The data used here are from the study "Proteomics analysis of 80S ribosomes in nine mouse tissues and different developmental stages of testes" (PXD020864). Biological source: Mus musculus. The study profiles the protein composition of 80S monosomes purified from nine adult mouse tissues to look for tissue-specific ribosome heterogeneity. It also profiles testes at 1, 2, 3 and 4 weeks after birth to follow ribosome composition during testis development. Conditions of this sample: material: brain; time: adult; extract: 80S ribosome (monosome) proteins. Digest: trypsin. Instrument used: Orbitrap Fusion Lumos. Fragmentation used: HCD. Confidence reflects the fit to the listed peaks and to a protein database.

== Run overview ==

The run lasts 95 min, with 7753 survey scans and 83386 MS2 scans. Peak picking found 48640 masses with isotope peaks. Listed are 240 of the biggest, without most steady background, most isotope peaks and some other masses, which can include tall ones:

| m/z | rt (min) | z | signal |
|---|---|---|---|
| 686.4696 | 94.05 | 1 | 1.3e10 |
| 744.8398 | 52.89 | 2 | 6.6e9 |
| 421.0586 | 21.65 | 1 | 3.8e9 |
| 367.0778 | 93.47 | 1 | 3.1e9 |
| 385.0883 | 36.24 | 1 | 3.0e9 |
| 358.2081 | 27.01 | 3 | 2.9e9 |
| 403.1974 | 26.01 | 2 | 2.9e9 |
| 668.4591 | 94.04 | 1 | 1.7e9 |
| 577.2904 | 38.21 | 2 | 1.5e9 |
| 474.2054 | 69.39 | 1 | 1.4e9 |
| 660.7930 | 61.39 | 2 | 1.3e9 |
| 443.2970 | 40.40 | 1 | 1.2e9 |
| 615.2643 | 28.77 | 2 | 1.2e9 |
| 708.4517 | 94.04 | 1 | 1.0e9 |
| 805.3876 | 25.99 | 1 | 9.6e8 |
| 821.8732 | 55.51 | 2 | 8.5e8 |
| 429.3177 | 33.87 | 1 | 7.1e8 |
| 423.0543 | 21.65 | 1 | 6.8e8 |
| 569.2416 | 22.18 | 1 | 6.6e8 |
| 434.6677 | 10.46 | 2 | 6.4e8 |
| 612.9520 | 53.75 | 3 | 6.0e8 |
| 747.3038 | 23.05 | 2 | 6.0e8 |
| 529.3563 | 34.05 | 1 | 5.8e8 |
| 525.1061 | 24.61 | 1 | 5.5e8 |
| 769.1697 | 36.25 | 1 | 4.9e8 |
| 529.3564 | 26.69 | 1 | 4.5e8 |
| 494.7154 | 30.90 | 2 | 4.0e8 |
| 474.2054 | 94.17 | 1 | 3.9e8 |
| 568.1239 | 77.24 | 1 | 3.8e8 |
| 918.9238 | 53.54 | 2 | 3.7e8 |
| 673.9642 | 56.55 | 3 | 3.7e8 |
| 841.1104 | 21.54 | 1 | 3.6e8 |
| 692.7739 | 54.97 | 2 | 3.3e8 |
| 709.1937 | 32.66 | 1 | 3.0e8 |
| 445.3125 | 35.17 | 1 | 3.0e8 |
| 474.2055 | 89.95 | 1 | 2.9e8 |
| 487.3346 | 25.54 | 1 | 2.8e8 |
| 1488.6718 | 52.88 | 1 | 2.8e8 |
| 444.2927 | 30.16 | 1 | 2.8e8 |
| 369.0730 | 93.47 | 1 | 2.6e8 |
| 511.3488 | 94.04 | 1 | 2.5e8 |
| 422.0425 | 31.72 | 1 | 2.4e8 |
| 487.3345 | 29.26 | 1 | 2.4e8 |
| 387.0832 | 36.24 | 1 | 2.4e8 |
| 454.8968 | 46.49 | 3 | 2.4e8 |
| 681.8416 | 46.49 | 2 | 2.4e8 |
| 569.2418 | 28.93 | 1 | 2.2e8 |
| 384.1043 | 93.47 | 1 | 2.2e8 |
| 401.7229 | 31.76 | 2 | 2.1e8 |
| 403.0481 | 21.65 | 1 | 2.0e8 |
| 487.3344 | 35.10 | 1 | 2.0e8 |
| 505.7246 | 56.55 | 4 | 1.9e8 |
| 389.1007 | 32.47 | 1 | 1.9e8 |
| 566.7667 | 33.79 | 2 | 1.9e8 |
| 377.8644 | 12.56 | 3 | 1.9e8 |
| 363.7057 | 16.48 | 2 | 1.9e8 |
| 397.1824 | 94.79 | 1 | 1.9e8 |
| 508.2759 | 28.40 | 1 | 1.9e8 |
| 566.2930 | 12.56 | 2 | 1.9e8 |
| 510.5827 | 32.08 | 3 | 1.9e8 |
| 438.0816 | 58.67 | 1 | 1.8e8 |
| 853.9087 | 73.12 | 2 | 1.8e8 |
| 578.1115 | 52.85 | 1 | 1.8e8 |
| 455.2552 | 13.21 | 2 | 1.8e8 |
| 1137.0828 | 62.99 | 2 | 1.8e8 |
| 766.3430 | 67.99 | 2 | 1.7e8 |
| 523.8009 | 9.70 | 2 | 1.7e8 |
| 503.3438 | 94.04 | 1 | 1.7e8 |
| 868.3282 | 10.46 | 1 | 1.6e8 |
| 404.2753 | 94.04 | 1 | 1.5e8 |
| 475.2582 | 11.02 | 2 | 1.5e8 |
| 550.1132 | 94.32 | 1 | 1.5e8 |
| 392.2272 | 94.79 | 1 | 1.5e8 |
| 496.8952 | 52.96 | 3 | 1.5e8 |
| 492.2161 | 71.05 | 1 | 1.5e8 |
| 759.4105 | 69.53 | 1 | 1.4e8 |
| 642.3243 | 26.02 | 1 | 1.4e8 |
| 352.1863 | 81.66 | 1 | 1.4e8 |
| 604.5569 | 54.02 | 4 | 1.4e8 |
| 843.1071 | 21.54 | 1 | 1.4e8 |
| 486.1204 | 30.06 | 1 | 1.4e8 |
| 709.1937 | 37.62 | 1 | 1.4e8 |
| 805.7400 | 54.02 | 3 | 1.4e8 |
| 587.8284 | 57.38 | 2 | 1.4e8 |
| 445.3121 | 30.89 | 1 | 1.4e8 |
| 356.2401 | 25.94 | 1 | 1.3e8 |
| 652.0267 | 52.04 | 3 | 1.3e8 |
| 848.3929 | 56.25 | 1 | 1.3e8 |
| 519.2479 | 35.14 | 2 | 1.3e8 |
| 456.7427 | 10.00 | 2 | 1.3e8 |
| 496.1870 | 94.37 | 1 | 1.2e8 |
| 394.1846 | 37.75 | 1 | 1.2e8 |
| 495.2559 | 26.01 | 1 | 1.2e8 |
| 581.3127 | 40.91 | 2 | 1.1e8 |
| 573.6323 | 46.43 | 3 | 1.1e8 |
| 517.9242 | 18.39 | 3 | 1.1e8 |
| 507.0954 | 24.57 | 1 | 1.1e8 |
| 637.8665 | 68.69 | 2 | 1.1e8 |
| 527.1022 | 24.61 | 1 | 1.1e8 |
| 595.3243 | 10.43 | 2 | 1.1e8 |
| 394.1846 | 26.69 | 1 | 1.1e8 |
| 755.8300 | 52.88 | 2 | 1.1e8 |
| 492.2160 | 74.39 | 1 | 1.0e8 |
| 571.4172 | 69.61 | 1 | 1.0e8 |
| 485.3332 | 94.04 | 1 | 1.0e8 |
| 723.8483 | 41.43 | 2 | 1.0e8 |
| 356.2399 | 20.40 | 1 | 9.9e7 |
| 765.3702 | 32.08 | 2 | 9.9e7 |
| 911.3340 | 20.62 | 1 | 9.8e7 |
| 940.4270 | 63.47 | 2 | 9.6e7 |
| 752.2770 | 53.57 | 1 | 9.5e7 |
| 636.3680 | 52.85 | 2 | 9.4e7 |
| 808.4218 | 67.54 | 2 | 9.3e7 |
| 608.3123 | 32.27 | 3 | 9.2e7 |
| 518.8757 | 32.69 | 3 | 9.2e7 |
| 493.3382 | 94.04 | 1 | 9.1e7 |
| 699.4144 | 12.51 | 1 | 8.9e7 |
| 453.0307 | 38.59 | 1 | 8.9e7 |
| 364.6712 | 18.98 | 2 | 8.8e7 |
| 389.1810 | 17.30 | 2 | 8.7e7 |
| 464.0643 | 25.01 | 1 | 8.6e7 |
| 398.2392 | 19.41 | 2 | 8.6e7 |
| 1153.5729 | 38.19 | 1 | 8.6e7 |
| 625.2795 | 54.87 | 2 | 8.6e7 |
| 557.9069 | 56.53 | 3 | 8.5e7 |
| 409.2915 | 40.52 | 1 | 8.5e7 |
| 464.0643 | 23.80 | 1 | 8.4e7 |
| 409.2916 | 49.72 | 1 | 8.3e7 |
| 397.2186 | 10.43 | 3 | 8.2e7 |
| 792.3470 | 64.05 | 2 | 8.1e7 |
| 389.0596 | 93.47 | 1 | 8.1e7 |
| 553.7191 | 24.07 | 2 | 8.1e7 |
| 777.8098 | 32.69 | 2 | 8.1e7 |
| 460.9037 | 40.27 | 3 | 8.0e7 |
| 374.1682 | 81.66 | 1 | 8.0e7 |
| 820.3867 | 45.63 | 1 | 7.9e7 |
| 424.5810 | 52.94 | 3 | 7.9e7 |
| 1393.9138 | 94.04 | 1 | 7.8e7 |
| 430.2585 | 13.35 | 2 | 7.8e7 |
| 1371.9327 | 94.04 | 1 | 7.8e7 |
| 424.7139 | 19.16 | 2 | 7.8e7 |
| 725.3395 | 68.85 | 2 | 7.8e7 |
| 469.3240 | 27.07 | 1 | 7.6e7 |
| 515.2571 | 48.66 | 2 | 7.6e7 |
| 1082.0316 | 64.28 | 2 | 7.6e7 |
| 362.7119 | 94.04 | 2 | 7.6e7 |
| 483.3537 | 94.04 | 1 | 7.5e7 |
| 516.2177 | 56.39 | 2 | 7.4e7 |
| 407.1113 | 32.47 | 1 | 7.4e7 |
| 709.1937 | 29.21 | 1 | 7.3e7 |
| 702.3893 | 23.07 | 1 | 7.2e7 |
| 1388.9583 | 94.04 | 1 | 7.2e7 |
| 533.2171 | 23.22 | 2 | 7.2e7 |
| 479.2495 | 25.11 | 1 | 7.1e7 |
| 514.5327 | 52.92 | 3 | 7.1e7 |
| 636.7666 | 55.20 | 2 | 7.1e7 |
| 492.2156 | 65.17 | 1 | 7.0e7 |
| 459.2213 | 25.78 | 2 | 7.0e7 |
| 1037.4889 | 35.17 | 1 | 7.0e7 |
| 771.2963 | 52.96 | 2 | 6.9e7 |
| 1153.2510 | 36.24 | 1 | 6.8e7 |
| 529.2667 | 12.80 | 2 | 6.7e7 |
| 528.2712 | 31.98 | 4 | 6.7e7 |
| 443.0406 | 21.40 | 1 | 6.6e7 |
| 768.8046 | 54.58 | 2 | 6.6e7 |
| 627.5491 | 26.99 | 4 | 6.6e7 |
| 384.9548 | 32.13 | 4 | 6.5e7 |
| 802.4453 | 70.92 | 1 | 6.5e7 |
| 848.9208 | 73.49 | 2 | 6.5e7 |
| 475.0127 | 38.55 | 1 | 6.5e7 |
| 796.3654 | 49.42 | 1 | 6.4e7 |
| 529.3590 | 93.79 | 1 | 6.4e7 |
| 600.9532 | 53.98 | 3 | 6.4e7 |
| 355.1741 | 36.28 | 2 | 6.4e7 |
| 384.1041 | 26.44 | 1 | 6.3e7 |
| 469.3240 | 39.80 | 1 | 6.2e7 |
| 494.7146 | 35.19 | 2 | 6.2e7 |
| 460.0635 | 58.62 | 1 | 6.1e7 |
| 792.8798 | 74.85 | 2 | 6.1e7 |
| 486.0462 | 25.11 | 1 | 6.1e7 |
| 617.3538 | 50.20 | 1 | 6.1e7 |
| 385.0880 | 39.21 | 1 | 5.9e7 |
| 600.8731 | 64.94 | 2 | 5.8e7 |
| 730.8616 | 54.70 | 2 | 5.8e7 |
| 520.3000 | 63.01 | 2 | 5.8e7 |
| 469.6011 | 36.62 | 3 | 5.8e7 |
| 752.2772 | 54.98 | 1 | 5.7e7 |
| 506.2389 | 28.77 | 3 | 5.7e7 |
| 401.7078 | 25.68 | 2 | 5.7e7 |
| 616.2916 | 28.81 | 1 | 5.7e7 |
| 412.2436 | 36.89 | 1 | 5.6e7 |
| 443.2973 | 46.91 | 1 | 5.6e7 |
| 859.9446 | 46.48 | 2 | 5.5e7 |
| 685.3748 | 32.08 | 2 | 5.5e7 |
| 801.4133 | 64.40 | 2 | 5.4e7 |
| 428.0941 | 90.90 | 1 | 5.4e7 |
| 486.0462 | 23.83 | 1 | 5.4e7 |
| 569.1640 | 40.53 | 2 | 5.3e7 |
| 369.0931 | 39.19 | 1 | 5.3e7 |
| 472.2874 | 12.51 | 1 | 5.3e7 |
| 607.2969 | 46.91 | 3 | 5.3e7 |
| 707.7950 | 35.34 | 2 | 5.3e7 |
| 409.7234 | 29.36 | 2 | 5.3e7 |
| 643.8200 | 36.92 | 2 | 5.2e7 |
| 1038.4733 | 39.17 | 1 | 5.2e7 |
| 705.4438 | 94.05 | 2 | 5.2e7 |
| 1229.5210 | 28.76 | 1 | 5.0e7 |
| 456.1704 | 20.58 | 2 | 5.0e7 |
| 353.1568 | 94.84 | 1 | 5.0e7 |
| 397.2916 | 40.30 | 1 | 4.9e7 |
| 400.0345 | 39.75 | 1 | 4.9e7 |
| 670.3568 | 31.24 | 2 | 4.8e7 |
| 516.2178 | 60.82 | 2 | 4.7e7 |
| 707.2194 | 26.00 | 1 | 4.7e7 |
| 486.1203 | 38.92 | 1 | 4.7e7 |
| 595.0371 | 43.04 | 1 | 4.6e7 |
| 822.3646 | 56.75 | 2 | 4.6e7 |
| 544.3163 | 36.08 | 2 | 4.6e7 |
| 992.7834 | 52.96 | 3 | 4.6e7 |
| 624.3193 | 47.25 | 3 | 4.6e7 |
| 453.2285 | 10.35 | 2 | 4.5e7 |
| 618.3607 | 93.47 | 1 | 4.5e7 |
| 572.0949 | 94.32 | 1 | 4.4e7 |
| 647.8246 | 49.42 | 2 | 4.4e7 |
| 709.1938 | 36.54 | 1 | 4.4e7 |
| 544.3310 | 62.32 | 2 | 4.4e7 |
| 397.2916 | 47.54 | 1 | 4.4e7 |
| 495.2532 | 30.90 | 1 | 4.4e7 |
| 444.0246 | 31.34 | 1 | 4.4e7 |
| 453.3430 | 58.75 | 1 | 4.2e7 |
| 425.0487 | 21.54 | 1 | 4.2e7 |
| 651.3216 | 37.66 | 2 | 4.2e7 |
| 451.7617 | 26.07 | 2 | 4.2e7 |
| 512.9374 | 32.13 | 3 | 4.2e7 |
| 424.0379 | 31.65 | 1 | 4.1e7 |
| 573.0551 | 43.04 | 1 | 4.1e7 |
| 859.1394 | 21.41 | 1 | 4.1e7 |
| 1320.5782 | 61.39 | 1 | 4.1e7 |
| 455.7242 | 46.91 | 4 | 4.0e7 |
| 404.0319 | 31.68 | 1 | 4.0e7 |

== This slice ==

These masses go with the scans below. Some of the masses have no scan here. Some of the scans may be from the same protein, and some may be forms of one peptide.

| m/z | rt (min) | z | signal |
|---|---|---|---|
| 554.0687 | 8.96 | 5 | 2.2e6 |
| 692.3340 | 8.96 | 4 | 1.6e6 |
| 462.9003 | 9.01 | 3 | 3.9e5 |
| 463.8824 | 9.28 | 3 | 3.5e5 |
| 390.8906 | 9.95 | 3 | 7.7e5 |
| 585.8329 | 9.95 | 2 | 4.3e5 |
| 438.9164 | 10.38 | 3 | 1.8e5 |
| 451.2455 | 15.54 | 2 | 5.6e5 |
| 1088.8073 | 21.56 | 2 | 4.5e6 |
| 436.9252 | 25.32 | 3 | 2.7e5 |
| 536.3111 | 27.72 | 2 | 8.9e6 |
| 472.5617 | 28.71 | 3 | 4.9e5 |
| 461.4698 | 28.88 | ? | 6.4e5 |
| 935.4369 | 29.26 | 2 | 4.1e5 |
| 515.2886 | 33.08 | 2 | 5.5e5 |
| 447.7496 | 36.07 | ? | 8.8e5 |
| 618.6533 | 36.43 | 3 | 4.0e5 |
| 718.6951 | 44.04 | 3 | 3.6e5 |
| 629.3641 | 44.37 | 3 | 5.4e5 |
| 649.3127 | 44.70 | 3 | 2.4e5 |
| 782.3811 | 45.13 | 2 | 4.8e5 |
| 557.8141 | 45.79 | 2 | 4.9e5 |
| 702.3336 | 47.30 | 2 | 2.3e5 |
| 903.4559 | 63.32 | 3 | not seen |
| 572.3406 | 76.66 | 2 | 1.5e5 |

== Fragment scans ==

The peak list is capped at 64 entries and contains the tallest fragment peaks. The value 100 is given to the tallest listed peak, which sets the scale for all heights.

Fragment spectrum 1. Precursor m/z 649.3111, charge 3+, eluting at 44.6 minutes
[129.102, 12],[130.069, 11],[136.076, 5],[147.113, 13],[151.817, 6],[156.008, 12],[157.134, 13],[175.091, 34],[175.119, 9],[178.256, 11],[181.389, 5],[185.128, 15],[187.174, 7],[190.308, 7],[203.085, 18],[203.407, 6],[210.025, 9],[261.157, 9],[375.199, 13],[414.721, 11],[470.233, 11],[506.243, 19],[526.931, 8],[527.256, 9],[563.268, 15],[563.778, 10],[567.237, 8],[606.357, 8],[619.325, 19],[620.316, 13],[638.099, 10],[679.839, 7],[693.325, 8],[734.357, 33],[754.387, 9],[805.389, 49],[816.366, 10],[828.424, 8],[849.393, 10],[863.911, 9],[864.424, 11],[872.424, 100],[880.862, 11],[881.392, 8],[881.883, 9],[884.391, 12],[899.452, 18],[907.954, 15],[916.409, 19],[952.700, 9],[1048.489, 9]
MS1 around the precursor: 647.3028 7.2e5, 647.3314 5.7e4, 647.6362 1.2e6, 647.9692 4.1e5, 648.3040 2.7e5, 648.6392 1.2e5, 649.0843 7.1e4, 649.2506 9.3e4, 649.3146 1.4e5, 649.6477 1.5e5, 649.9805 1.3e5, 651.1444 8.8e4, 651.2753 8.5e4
Ranked matches:
  MAPSRADGLGGQADLMAER - 0.99
Protein: Synaptic vesicle glycoprotein 2B (Sv2b, Q8BG39)
Fragment annotation: y(17)^2 at 872.42 | y(7) at 805.39 | a(2) at 175.09 | y(6) at 734.36 | y(8)-NH3 at 916.41 | y(4) at 506.24 | y(5) at 619.33 | b(9) at 899.45 | b(2) at 203.09 | y(18)^2 at 907.95 | y(3) at 375.20 | y(17)-NH3^2 at 863.91 | y(1) at 175.12 | int. PSRAD at 527.26 | y(14)-H2O^2 at 693.33

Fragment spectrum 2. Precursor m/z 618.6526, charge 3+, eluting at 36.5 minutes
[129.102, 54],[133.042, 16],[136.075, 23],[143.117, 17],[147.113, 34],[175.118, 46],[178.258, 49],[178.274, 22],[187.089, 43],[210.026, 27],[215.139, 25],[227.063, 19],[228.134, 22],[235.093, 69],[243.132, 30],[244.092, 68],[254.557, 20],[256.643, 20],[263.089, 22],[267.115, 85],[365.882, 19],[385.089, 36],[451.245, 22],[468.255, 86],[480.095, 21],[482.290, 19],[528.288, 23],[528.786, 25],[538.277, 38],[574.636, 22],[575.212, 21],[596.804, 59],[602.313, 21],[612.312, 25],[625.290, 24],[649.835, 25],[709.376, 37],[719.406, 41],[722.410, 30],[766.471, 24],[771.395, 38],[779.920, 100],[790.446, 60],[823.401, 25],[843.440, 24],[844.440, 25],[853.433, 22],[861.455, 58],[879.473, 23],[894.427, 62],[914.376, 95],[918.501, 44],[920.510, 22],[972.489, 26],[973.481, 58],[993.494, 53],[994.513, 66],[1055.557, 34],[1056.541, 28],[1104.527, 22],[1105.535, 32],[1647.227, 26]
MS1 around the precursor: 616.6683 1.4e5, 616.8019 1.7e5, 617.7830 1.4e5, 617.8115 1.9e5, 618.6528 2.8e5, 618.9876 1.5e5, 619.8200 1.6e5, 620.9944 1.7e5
Ranked matches:
  MYDKIFHQADTSLKR via the M+1 peak - 0.99
Protein: Long-chain-fatty-acid--CoA ligase 6 (Acsl6, Q91WC3)
Fragment annotation: y(13)^2 at 779.92 | a(2) at 267.12 | y(7) at 790.45 | y(14)^2 at 861.46 | y(1) at 175.12 | y(8) at 918.50 | y(6) at 719.41 | y(9) at 1055.56 | y(12)^2 at 722.41 | prec-H2O^3 at 612.31 | y(9)^2 M+1 at 528.79 | b(10)^2 at 625.29 | imm Y at 136.08 | y(9)^2 at 528.29 | y(14)^3 at 574.64 | y(8)-NH3^2 at 451.25

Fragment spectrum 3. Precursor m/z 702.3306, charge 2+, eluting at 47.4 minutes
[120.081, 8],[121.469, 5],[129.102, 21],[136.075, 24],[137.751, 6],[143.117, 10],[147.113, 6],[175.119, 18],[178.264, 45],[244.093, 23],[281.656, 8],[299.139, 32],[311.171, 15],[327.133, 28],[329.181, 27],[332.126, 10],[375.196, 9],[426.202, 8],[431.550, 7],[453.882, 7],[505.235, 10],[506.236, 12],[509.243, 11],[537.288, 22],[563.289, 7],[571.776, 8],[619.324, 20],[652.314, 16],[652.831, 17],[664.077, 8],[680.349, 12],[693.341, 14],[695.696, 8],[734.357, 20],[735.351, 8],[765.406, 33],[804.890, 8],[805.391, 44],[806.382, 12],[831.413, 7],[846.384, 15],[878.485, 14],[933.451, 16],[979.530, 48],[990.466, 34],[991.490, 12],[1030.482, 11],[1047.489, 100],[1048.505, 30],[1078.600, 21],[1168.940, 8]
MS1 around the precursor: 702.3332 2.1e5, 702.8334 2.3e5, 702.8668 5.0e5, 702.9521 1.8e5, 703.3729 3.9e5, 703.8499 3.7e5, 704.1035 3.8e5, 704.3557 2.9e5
Against scan 1, this peptide measures about 542.26 Da lighter. Recurring here: scan 1's y(1), y(3), y(4), y(5), y(6) and y(7).
Ranked matches:
  ADGLGGQADLMAER - 0.99
Protein: Synaptic vesicle glycoprotein 2B (Sv2b, Q8BG39)
Fragment annotation: y(10) at 1047.49 | y(7) at 805.39 | y(9) at 990.47 | b(3) at 244.09 | y(6) at 734.36 | y(5) at 619.32 | y(1) at 175.12 | y(8) at 933.45 | b(8)-H2O at 652.31 | prec-H2O^2 at 693.34 | y(4) at 506.24 | y(10)-NH3 at 1030.48 | int. MAE at 332.13 | y(3) at 375.20 | y(11)-H2O^2 at 571.78

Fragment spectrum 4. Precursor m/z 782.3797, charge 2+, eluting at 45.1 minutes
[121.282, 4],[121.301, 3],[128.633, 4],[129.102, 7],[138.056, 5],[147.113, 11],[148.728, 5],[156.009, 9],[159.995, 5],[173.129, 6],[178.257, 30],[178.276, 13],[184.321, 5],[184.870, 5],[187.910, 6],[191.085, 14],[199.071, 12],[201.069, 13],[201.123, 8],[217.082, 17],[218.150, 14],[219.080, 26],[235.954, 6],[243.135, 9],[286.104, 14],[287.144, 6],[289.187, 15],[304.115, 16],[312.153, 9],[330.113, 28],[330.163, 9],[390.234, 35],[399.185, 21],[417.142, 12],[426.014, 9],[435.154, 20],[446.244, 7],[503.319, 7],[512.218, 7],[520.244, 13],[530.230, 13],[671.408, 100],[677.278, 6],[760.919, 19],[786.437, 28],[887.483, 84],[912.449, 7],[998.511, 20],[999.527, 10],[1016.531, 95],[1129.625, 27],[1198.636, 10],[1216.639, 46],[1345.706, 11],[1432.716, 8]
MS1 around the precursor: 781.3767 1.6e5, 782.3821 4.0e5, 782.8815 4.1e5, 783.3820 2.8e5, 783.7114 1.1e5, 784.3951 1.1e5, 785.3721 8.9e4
Ranked matches:
  MSESLETDPAITAAK - 0.99
Protein: Ras-related protein Rab-3C (Rab3c, P62823)
Fragment annotation: y(7) at 671.41 | y(10) at 1016.53 | y(9) at 887.48 | y(12) at 1216.64 | y(4) at 390.23 | b(3)-H2O at 330.11 | y(8) at 786.44 | b(2) at 219.08 | b(4) at 435.15 | y(10)-H2O at 998.51 | int. SE at 217.08 | int. SES at 304.12 | y(3) at 289.19 | y(2) at 218.15 | int. SES-H2O at 286.10 | a(2) at 191.09 | b(2)-H2O at 201.07 | b(5)-H2O at 530.23 | b(4)-H2O at 417.14 | int. SE-H2O at 199.07 | y(1) at 147.11 | y(12)-H2O at 1198.64 | int. LE at 243.14 | y(14) at 1432.72 | y(2)-NH3 at 201.12 | y(5) at 503.32 | y(1)-H2O at 129.10 | b(6) at 677.28

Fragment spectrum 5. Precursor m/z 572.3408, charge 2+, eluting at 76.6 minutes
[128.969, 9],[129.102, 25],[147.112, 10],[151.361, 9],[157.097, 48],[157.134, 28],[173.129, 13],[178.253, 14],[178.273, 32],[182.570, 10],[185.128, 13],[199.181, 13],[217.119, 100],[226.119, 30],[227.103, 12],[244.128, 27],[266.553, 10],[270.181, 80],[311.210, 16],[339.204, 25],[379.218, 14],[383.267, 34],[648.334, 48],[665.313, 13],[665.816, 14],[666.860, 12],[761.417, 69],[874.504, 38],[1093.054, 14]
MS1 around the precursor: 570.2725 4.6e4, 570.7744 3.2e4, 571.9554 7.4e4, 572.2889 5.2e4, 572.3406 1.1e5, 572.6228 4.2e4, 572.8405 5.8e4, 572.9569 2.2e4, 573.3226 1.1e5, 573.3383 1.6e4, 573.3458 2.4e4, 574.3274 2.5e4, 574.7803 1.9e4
Ranked matches:
  [Carbamyl]-LLIIGNSSVGK - 0.35
  [Carbamyl]-ILIIGNSSVGK - 0.35
  [Carbamyl]-LLLIGNSSVGK - 0.15
The sequence fits with Ile and with Leu.
Protein: Ras-related protein Rab-3C (Rab3c, P62823) (or a close relative)
Fragment annotation under the best match: b(2) at 270.18 | y(8) at 761.42 | y(7) at 648.33 | b(1) at 157.10 | y(9) at 874.50 | b(3) at 383.27 | int. SVG-H2O at 226.12 | int. SVG at 244.13 | a(1) at 129.10 | y(1) at 147.11

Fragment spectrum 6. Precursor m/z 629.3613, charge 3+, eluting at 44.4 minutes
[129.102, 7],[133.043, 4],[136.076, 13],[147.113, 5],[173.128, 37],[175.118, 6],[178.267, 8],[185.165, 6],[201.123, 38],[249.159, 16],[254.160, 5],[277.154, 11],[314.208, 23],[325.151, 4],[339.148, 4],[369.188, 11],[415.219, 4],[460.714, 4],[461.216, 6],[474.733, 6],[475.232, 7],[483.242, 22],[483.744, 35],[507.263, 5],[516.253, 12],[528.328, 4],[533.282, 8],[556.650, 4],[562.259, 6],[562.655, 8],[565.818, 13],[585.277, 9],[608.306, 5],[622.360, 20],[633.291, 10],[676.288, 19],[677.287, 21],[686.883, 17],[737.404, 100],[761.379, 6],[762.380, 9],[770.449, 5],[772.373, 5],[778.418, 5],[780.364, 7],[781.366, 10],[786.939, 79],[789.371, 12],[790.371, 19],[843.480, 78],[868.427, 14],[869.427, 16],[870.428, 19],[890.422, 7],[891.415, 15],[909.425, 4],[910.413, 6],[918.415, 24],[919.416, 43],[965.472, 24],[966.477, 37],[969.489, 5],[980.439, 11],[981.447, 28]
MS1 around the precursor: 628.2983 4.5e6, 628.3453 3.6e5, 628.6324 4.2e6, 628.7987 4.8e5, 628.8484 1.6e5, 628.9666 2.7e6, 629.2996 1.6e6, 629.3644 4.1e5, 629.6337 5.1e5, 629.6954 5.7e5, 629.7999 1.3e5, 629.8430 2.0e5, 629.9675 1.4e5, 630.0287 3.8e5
Ranked matches:
  SLLVTELGSSRKPETLR - 0.90
Protein: Inositol monophosphatase 1 (Impa1, O55023)
Fragment annotation: y(13)^2 at 737.40 | y(14)^2 at 786.94 | y(15)^2 at 843.48 | b(2) at 201.12 | a(2) at 173.13 | b(3) at 314.21 | y(11)^2 at 622.36 | y(12)^2 at 686.88 | y(10)^2 at 565.82 | y(15)^3 at 562.66 | y(1) at 175.12

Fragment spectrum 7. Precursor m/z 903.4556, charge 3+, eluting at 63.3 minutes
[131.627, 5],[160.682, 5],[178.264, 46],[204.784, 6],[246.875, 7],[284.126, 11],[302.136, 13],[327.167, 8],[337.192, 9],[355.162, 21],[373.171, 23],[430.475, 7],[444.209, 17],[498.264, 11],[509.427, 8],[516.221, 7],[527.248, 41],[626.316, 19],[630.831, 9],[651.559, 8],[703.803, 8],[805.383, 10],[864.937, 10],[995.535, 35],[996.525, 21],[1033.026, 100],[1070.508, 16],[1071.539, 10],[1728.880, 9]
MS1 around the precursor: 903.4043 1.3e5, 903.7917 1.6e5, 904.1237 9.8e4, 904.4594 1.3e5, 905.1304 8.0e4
Ranked matches:
  [Acetyl]-SATAATVPPAAPAGEGGPPAPPPNLTSNR - 0.90
Protein: Vesicle-associated membrane protein 2 (Vamp2, P63044)
Fragment annotation: y(22)^2 at 1033.03 | b(6)-H2O at 527.25 | y(9) at 995.54 | b(4) at 373.17 | b(4)-H2O at 355.16 | b(7)-H2O at 626.32 | b(5) at 444.21 | b(3) at 302.14 | b(3)-H2O at 284.13 | y(9)^2 at 498.26 | y(18)^2 at 864.94 | y(18) at 1728.88 | y(12)^2 at 630.83

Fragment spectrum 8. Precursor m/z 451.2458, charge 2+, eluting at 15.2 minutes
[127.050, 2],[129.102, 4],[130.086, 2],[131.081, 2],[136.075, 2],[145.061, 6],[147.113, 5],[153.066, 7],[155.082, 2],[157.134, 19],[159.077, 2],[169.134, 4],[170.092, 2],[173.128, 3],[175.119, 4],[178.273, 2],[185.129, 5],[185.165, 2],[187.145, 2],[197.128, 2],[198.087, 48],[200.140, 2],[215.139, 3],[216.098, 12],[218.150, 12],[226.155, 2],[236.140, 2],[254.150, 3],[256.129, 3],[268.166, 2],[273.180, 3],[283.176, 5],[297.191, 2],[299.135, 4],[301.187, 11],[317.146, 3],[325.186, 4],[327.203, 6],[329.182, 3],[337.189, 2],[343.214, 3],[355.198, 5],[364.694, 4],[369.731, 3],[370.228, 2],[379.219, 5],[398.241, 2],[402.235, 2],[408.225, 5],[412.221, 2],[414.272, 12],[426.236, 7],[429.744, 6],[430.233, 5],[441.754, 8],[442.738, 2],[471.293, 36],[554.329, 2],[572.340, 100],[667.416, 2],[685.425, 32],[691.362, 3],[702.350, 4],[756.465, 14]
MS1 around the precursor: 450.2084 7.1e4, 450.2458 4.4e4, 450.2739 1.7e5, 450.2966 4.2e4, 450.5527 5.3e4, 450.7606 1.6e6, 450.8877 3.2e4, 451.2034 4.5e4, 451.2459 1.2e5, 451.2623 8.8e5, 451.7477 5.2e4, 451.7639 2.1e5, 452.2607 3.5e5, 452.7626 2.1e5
Ranked matches:
  KAGAGSSAPR - 0.20
  PKDM[Oxidation]LGPK - 0.05
More than one sequence is compatible with the scan.
Protein: Uncharacterized protein (Gm10710, Q3USI9), if the peptide is right
Fragment annotation under the best match: y(4) at 430.23 | y(8) at 702.35 | y(1) at 175.12 | y(3) at 343.21 | b(2) at 200.14 | prec-NH3^2 at 442.74
Probably co-isolated: GSAITGPVAK (2+), giving b(2) at 145.06 | y(1) at 147.11 | b(3) at 216.10 | y(2) at 218.15 | b(4) at 329.18 | y(4) at 414.27 | y(5) at 471.29 | y(6) at 572.34 | y(7) at 685.43 | y(8) at 756.47

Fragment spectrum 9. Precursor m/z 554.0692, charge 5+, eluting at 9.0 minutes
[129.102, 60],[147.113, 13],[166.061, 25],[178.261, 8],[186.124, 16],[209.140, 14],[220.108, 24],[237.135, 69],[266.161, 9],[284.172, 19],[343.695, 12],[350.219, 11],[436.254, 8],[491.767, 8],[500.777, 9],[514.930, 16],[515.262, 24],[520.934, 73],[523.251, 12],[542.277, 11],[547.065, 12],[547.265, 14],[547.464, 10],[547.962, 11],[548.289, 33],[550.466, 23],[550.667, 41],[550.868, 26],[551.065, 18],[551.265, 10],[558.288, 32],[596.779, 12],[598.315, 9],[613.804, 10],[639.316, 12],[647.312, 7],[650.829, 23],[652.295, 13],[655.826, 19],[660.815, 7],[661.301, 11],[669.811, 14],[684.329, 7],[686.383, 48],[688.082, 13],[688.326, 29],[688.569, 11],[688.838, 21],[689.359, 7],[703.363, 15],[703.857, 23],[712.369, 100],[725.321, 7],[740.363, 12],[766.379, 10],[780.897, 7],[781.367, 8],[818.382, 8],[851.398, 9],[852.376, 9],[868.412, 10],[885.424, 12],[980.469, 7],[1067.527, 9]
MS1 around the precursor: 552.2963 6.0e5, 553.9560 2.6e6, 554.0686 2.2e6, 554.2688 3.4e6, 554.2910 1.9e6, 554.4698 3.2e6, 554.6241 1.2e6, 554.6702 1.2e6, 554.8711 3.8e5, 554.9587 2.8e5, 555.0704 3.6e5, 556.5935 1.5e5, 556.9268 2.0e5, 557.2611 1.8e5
Ranked matches:
  QGKPEEEAKPDEQGQDEGKPEKQGK - 0.90
Protein: Transcription elongation factor A protein-like 3 (Tceal3, Q8R0A5)
Fragment annotation: y(1)-H2O at 129.10 | y(6) at 686.38 | prec-NH3^5 at 550.67 | y(10)^2 at 558.29 | prec-NH3^5 M+1 at 550.87 | y(12)^2 at 650.83 | prec-H2O^5 at 550.47 | prec-NH3^5 M+2 at 551.07 | y(2)-H2O at 186.12 | b(12)^2 at 669.81 | y(1) at 147.11 | b(6)-NH3 at 652.30 | b(11)-NH3^2 at 596.78 | y(16)^2 at 885.42 | y(6)^2 at 343.70 | b(5)-NH3 at 523.25 | b(12)-NH3^2 at 661.30 | b(15)^3 at 551.27 | y(11)-NH3^2 at 613.80 | y(9)^2 at 500.78 | b(8)-H2O at 851.40 | b(8)-NH3 at 852.38 | y(8)^2 at 436.25 | y(22)^3 at 818.38 | y(9)-H2O^2 at 491.77 | b(12)-H2O^2 at 660.82 | b(13)-NH3^2 at 725.32 | b(9)-NH3 at 980.47

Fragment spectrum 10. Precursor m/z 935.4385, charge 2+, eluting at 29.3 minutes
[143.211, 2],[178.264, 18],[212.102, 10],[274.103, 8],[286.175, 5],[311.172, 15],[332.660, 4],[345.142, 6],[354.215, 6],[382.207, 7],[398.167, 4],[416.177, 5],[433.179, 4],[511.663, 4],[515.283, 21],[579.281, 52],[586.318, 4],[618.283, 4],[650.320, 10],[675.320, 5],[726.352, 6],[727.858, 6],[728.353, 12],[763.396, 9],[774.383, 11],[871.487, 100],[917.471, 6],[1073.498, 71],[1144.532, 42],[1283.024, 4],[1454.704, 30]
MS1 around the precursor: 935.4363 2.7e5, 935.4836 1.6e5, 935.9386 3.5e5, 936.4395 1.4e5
Ranked matches:
  TDGAAPNVAPSDVGGGGGTNR - 0.90
Protein: Contactin-1 (Cntn1, P12960)
Fragment annotation: y(12) at 1073.50 | y(13) at 1144.53 | y(16) at 1454.70 | int. PNV at 311.17 | y(9) at 774.38 | int. PN at 212.10 | b(3) at 274.10 | int. APNV at 382.21 | b(4) at 345.14 | y(16)^2 at 727.86 | b(8) at 726.35 | y(8) at 675.32 | b(5) at 416.18 | b(5)-H2O at 398.17 | y(7) at 618.28

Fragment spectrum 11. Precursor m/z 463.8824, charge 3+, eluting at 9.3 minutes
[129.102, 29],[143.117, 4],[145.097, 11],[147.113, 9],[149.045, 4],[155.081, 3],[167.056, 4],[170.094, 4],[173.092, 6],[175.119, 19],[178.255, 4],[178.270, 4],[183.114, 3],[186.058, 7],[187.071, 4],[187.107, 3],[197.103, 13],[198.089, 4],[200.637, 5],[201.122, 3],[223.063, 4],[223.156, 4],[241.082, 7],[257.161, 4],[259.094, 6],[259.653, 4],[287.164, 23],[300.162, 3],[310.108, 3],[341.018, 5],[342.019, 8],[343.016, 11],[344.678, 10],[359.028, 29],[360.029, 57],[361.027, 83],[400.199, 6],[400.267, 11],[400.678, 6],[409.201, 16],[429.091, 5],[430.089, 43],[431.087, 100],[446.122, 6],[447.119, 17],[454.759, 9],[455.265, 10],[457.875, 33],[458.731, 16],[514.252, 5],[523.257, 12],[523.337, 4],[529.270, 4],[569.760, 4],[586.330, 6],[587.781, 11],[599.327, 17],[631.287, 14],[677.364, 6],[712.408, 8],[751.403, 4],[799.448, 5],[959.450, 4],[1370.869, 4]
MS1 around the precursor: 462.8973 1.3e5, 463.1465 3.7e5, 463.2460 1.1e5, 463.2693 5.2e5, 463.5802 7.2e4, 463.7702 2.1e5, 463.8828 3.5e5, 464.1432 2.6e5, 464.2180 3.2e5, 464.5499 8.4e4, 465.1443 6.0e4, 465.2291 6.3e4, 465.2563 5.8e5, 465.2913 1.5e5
Ranked matches:
  QSEEVEDGGGARR - 0.99
Protein: Long-chain-fatty-acid--CoA ligase 6 (Acsl6, Q91WC3)
Fragment annotation: prec-H2O^3 at 457.88 | y(6)^2 at 287.16 | y(1) at 175.12 | y(8)^2 at 409.20 | y(9)^2 at 458.73 | y(12)^2 at 631.29 | y(10)^2 at 523.26 | y(11)^2 at 587.78 | y(7)^2 at 344.68 | y(8)-H2O^2 at 400.20 | y(8)-NH3^2 at 400.68 | y(10)-H2O^2 at 514.25 | b(2)-H2O at 198.09

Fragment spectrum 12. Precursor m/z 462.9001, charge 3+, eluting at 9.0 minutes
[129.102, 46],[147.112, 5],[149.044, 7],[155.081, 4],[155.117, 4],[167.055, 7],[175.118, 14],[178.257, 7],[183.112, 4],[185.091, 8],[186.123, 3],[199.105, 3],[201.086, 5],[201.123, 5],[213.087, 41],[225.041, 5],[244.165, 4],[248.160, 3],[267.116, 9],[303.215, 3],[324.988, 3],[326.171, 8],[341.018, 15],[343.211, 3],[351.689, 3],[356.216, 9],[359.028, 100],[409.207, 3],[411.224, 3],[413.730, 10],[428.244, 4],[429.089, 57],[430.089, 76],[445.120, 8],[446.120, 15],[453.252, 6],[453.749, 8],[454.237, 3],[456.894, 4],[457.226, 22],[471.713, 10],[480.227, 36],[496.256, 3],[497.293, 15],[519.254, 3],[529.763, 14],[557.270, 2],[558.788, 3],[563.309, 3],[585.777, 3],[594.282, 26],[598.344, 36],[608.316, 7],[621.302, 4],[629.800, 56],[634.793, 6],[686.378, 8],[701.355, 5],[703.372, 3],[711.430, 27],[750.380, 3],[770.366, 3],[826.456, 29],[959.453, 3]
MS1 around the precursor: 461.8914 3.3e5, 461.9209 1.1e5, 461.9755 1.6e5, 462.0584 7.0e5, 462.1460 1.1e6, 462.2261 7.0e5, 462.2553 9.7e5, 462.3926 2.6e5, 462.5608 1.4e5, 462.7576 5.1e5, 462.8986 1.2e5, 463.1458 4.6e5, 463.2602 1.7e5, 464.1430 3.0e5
Ranked matches:
  KAEVPC[Carbamidomethyl]GAEGGRR - 0.99
Protein: Coiled-coil domain-containing protein 177 (Ccdc177, Q3UHB8)
Fragment annotation: y(12)^2 at 629.80 | y(9)^2 at 480.23 | y(11)^2 at 594.28 | prec-NH3^3 at 457.23 | y(10)^2 at 529.76 | y(1) at 175.12 | b(9)^2 at 471.71 | int. EVP at 326.17 | b(2)-NH3 at 183.11 | prec-H2O^3 at 456.89 | b(4) at 428.24 | y(9) at 959.45 | y(11)-NH3^2 at 585.78 | y(7)^2 at 351.69 | b(4)-NH3 at 411.22 | y(5)-NH3 at 557.27

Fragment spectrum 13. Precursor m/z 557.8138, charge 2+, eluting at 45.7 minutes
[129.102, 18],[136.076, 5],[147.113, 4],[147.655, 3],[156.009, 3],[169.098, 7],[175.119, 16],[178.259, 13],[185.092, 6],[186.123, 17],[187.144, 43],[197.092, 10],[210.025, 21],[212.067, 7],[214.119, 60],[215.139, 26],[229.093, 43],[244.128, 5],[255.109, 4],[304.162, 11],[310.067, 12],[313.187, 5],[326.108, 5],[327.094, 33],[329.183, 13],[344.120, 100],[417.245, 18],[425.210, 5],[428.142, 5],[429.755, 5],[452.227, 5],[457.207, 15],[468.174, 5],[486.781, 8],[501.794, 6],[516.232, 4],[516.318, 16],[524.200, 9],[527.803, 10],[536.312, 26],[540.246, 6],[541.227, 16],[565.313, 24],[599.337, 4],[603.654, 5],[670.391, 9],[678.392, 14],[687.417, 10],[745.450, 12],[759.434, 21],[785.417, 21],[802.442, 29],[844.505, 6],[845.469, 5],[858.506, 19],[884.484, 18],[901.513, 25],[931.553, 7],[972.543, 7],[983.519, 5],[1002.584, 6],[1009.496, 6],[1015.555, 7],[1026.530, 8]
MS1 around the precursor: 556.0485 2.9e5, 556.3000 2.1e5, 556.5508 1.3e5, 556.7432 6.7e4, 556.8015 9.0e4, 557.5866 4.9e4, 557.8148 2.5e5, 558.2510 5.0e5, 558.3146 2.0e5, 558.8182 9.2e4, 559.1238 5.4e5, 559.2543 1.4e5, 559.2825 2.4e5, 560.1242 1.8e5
Ranked matches:
  VNVDK[Carbamyl]VLER - 0.90
Protein: Vesicle-associated membrane protein 2 (Vamp2, P63044) (or a close relative)
Fragment annotation: b(2) at 214.12 | y(6) at 802.44 | y(7) at 901.51 | y(6)-NH3 at 785.42 | y(7)-NH3 at 884.48 | y(3) at 417.25 | a(2) at 186.12 | y(4) at 516.32 | y(1) at 175.12 | y(2) at 304.16 | y(5) at 687.42 | b(2)-NH3 at 197.09 | y(5)-NH3 at 670.39 | y(8) at 1015.56 | b(3) at 313.19

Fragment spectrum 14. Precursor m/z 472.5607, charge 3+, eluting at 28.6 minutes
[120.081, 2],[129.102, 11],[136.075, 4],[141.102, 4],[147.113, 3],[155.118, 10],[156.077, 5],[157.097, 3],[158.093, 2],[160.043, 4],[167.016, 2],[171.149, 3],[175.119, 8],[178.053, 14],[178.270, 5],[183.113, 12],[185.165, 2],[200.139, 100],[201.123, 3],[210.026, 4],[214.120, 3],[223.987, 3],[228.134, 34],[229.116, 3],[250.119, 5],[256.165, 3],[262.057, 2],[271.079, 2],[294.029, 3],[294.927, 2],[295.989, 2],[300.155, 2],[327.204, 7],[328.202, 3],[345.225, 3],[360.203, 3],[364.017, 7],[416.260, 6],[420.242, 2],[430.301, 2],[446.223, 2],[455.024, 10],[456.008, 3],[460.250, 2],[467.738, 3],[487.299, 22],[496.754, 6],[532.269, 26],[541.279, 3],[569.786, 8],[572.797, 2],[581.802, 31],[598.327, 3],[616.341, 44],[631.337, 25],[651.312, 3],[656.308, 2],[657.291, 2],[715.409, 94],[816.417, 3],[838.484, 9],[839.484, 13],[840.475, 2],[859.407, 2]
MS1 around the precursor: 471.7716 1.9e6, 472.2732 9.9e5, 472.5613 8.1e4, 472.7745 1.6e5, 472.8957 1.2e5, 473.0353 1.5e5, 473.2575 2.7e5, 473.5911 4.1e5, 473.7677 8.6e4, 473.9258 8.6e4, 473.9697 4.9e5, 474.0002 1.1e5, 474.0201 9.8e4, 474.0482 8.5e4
Ranked matches:
  NYGFWDKDKSR - 0.98
Protein: Hyaluronan and proteoglycan link protein 1 (Hapln1, Q9QUP5)
Fragment annotation: y(5)-NH3 at 616.34 | y(8)-H2O^2 at 532.27 | y(1) at 175.12 | y(9)^2 at 569.79 | a(2) at 250.12 | imm Y at 136.08 | y(8)^2 at 541.28 | y(7)^2 at 467.74 | y(10)^2 at 651.31 | y(1)-NH3 at 158.09 | imm F at 120.08

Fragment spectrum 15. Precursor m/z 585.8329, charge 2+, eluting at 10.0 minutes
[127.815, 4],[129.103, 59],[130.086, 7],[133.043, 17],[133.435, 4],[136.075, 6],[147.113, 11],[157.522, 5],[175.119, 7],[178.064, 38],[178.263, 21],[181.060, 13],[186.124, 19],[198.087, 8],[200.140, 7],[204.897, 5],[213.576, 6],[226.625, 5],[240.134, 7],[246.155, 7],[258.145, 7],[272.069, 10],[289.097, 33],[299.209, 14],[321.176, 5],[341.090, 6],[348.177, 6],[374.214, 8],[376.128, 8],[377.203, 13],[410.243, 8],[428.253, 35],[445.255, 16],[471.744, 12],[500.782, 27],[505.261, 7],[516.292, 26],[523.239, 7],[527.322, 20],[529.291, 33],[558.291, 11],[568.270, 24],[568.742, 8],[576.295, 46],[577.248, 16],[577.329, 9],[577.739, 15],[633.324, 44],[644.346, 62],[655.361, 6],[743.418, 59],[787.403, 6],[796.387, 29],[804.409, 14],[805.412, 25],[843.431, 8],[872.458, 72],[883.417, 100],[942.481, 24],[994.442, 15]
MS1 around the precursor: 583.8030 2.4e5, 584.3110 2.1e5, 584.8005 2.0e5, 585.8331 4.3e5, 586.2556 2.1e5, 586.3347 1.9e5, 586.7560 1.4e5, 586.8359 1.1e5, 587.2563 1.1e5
Ranked matches:
  LGKEVQAAQAR - 0.99
Protein: Apolipoprotein E (Apoe, P08226)
Fragment annotation: y(8) at 872.46 | y(6) at 644.35 | y(7) at 743.42 | b(4) at 428.25 | y(10)^2 at 529.29 | y(9)^2 at 500.78 | y(5) at 516.29 | b(5) at 527.32 | y(4) at 445.26 | b(3) at 299.21 | prec-NH3^2 at 577.33 | b(4)-H2O at 410.24 | y(3) at 374.21 | y(1) at 175.12 | y(2) at 246.16

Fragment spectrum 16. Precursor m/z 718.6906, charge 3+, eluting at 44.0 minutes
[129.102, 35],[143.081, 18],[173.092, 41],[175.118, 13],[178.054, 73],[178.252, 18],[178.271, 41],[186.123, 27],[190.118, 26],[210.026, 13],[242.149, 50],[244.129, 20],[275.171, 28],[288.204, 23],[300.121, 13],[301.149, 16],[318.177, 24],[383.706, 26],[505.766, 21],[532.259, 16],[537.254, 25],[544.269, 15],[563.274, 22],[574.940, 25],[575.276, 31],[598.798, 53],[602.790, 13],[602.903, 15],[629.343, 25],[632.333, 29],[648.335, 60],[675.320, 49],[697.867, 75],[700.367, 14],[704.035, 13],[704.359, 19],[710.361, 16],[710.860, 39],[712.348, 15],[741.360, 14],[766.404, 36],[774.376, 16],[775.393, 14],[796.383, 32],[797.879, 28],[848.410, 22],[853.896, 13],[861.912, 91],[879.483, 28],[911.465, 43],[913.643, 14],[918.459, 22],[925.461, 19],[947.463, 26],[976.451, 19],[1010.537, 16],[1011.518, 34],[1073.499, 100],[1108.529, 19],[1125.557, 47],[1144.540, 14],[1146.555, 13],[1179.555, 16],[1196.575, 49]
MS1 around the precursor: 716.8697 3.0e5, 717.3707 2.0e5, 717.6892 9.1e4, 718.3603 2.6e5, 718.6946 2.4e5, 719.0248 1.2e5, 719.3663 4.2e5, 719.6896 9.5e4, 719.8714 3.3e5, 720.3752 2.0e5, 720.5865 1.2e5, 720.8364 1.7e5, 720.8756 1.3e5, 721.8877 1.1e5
Ranked matches:
  [Carbamyl]-IKTDGAAPNVAPSDVGGGGGTNR - 0.30
Protein: Contactin-1 (Cntn1, P12960), if the peptide is right
Fragment annotation: y(12) at 1073.50 | y(8) at 675.32 | b(9) at 911.47 | a(1) at 129.10 | y(12)^2 at 537.25 | b(10)^2 at 505.77 | y(11) at 976.45 | y(9) at 774.38 | b(10) at 1010.54 | y(13) at 1144.54 | b(7) at 700.37 | y(1) at 175.12

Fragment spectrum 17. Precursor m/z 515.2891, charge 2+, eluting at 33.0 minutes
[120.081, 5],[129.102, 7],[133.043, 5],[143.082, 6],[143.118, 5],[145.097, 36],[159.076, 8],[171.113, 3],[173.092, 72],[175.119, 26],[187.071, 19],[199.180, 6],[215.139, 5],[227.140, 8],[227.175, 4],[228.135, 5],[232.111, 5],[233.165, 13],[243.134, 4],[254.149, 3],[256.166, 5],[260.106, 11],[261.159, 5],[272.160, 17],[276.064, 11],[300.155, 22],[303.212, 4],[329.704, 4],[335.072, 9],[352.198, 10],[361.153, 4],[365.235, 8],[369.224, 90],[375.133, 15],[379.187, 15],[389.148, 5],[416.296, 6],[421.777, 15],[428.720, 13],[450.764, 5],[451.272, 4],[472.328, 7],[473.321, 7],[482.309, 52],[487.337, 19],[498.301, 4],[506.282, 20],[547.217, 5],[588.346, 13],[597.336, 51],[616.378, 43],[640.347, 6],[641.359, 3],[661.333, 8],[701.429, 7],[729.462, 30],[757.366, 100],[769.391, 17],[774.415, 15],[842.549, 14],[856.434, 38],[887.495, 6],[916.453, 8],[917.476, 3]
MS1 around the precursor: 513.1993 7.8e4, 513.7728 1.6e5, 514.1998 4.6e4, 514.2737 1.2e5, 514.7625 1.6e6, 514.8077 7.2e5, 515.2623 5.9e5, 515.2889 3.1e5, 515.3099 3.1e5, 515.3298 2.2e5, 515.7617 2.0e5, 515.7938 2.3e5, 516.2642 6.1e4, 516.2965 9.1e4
Ranked matches: none found

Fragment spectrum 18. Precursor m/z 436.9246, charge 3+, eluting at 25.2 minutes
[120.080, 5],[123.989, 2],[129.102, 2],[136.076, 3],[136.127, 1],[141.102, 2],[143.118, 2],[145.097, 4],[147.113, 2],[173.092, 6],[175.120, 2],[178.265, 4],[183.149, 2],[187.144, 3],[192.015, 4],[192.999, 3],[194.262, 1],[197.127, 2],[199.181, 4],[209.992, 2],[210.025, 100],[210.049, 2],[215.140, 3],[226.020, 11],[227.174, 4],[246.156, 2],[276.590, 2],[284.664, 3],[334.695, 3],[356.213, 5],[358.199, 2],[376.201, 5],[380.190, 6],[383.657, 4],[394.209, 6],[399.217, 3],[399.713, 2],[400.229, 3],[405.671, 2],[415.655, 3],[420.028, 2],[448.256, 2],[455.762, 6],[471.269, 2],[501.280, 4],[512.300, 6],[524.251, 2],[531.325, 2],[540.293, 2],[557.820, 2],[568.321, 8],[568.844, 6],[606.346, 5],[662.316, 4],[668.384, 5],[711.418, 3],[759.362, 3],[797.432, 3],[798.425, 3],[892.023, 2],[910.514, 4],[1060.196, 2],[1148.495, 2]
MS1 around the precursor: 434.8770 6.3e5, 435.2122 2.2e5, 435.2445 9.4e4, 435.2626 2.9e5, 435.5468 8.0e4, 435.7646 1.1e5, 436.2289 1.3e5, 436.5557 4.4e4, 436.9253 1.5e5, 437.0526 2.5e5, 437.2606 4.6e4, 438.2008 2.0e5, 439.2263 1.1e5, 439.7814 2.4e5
Ranked matches:
  ATLLLEHVERK - 0.99
Protein: Long-chain-fatty-acid--CoA ligase 6 (Acsl6, Q91WC3)
Fragment annotation: y(8)^2 at 512.30 | y(9)^2 at 568.84 | y(7)^2 at 455.76 | b(2) at 173.09 | y(5) at 668.38 | a(2) at 145.10 | y(7) at 910.51 | y(6) at 797.43 | y(6)^2 at 399.22 | y(5)^2 at 334.70 | y(4) at 531.33 | y(1)-H2O at 129.10 | y(1) at 147.11

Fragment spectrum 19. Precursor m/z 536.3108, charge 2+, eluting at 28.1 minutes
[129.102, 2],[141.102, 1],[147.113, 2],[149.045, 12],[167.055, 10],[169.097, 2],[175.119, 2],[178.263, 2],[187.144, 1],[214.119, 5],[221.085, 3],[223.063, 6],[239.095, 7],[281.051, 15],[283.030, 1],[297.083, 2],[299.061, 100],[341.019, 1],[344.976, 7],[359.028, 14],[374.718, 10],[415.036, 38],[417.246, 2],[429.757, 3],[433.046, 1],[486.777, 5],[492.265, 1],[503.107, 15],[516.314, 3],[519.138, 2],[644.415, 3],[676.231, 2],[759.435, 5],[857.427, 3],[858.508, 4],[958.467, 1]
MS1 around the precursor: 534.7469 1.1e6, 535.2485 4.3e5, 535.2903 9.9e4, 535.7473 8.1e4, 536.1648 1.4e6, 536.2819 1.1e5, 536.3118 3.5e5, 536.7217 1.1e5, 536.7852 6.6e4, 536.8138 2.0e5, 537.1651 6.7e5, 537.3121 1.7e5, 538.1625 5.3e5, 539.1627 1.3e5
Against scan 13, this peptide measures about 43.01 Da lighter. Shared peaks include scan 13's b(2), y(1), y(3) and y(4). Shifted by that mass: scan 13's y(5) to 644.42, y(6) to 759.44, y(7) to 858.51.
Ranked matches:
  VNVDKVLER - 0.90
Protein: Vesicle-associated membrane protein 2 (Vamp2, P63044) (or a close relative)
Fragment annotation: y(8)^2 at 486.78 | y(6) at 759.44 | b(2) at 214.12 | y(7) at 858.51 | y(5) at 644.42 | y(4) at 516.31 | y(7)^2 at 429.76 | y(3) at 417.25 | y(1) at 175.12

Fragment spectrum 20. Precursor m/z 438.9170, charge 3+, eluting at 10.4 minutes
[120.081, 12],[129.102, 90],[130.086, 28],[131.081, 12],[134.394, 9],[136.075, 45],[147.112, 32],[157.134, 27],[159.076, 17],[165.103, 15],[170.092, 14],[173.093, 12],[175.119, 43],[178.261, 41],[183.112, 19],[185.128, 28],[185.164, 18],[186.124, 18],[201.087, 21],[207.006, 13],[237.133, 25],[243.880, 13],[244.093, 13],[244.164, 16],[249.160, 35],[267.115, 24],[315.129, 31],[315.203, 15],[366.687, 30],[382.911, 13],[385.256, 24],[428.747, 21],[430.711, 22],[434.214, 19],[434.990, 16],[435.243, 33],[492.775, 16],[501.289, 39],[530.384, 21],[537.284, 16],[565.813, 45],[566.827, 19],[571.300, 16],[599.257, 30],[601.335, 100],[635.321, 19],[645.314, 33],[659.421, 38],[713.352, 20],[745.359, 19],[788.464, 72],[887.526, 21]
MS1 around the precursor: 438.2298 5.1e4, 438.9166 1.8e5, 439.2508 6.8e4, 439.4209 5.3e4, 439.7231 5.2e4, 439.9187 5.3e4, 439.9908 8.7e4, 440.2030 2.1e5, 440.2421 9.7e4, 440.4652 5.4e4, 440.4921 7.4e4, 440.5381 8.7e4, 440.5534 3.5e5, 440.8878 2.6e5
Ranked matches:
  IAENVEEVKRK - 0.99
Protein: Syntaxin-1A (Stx1a, O35526)
Fragment annotation: y(10)^2 at 601.34 | y(1)-H2O at 129.10 | y(6) at 788.46 | y(9)^2 at 565.81 | y(8)^2 at 501.29 | y(5) at 659.42 | y(1) at 147.11 | int. AEN at 315.13 | y(1)-NH3 at 130.09 | b(2) at 185.13 | a(2) at 157.13 | y(4) at 530.38 | y(7) at 887.53 | y(8)-NH3^2 at 492.78

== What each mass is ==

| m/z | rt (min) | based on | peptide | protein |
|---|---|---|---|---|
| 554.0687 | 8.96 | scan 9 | QGKPEEEAKPDEQGQDEGKPEKQGK | Tceal3 |
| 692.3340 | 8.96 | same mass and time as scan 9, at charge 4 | QGKPEEEAKPDEQGQDEGKPEKQGK | Tceal3 |
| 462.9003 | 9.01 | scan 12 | KAEVPC[Carbamidomethyl]GAEGGRR | Ccdc177 |
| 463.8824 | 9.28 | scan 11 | QSEEVEDGGGARR | Acsl6 |
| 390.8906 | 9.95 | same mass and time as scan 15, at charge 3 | LGKEVQAAQAR | Apoe |
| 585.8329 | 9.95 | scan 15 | LGKEVQAAQAR | Apoe |
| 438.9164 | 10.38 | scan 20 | IAENVEEVKRK | Stx1a |
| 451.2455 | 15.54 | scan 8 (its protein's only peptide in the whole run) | KAGAGSSAPR (only a guess) | Uncharacterized protein (Q3USI9), if the peptide is right (rests on one peptide) |
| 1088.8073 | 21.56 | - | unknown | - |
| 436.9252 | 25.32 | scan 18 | ATLLLEHVERK | Acsl6 |
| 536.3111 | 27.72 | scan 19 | VNVDKVLER | Vamp2 (or a close relative) |
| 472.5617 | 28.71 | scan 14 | NYGFWDKDKSR | Hapln1 |
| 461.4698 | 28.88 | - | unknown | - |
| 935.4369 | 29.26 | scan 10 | TDGAAPNVAPSDVGGGGGTNR | Cntn1 |
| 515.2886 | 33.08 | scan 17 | unknown | - |
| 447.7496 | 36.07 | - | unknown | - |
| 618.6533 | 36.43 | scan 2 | MYDKIFHQADTSLKR via the M+1 peak | Acsl6 |
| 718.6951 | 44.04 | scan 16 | [Carbamyl]-IKTDGAAPNVAPSDVGGGGGTNR (only a guess) | Cntn1, if the peptide is right |
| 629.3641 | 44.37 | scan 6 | SLLVTELGSSRKPETLR | Impa1 |
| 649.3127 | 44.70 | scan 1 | MAPSRADGLGGQADLMAER | Sv2b |
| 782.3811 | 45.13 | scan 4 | MSESLETDPAITAAK | Rab3c |
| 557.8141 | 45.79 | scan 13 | VNVDK[Carbamyl]VLER | Vamp2 (or a close relative) |
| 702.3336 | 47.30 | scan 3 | ADGLGGQADLMAER | Sv2b |
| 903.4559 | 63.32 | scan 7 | [Acetyl]-SATAATVPPAAPAGEGGPPAPPPNLTSNR | Vamp2 |
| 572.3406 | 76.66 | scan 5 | [Carbamyl]-LLIIGNSSVGK (I or L uncertain) | Rab3c (or a close relative) |

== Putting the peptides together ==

- Scans 1 and 3: 2 peptides of Synaptic vesicle glycoprotein 2B (Sv2b, Q8BG39). These scans cover residues 66-84 of its 683 residues.
- Scans 2, 11 and 18: 3 peptides of Long-chain-fatty-acid--CoA ligase 6 (Acsl6, Q91WC3). These scans cover residues 60-72, 206-216 and 373-387 of its 697 residues.
- Scans 4 and 5: 2 peptides of Ras-related protein Rab-3C (Rab3c, P62823). These scans cover residues 33-43 and 195-209 of its 227 residues. 1 of the peptides could also come from a close relative.
- Scans 7, 13 and 19: 2 peptides of Vesicle-associated membrane protein 2 (Vamp2, P63044). These scans cover residues 2-30 and 48-56 of its 116 residues. 1 of the peptides could also come from a close relative.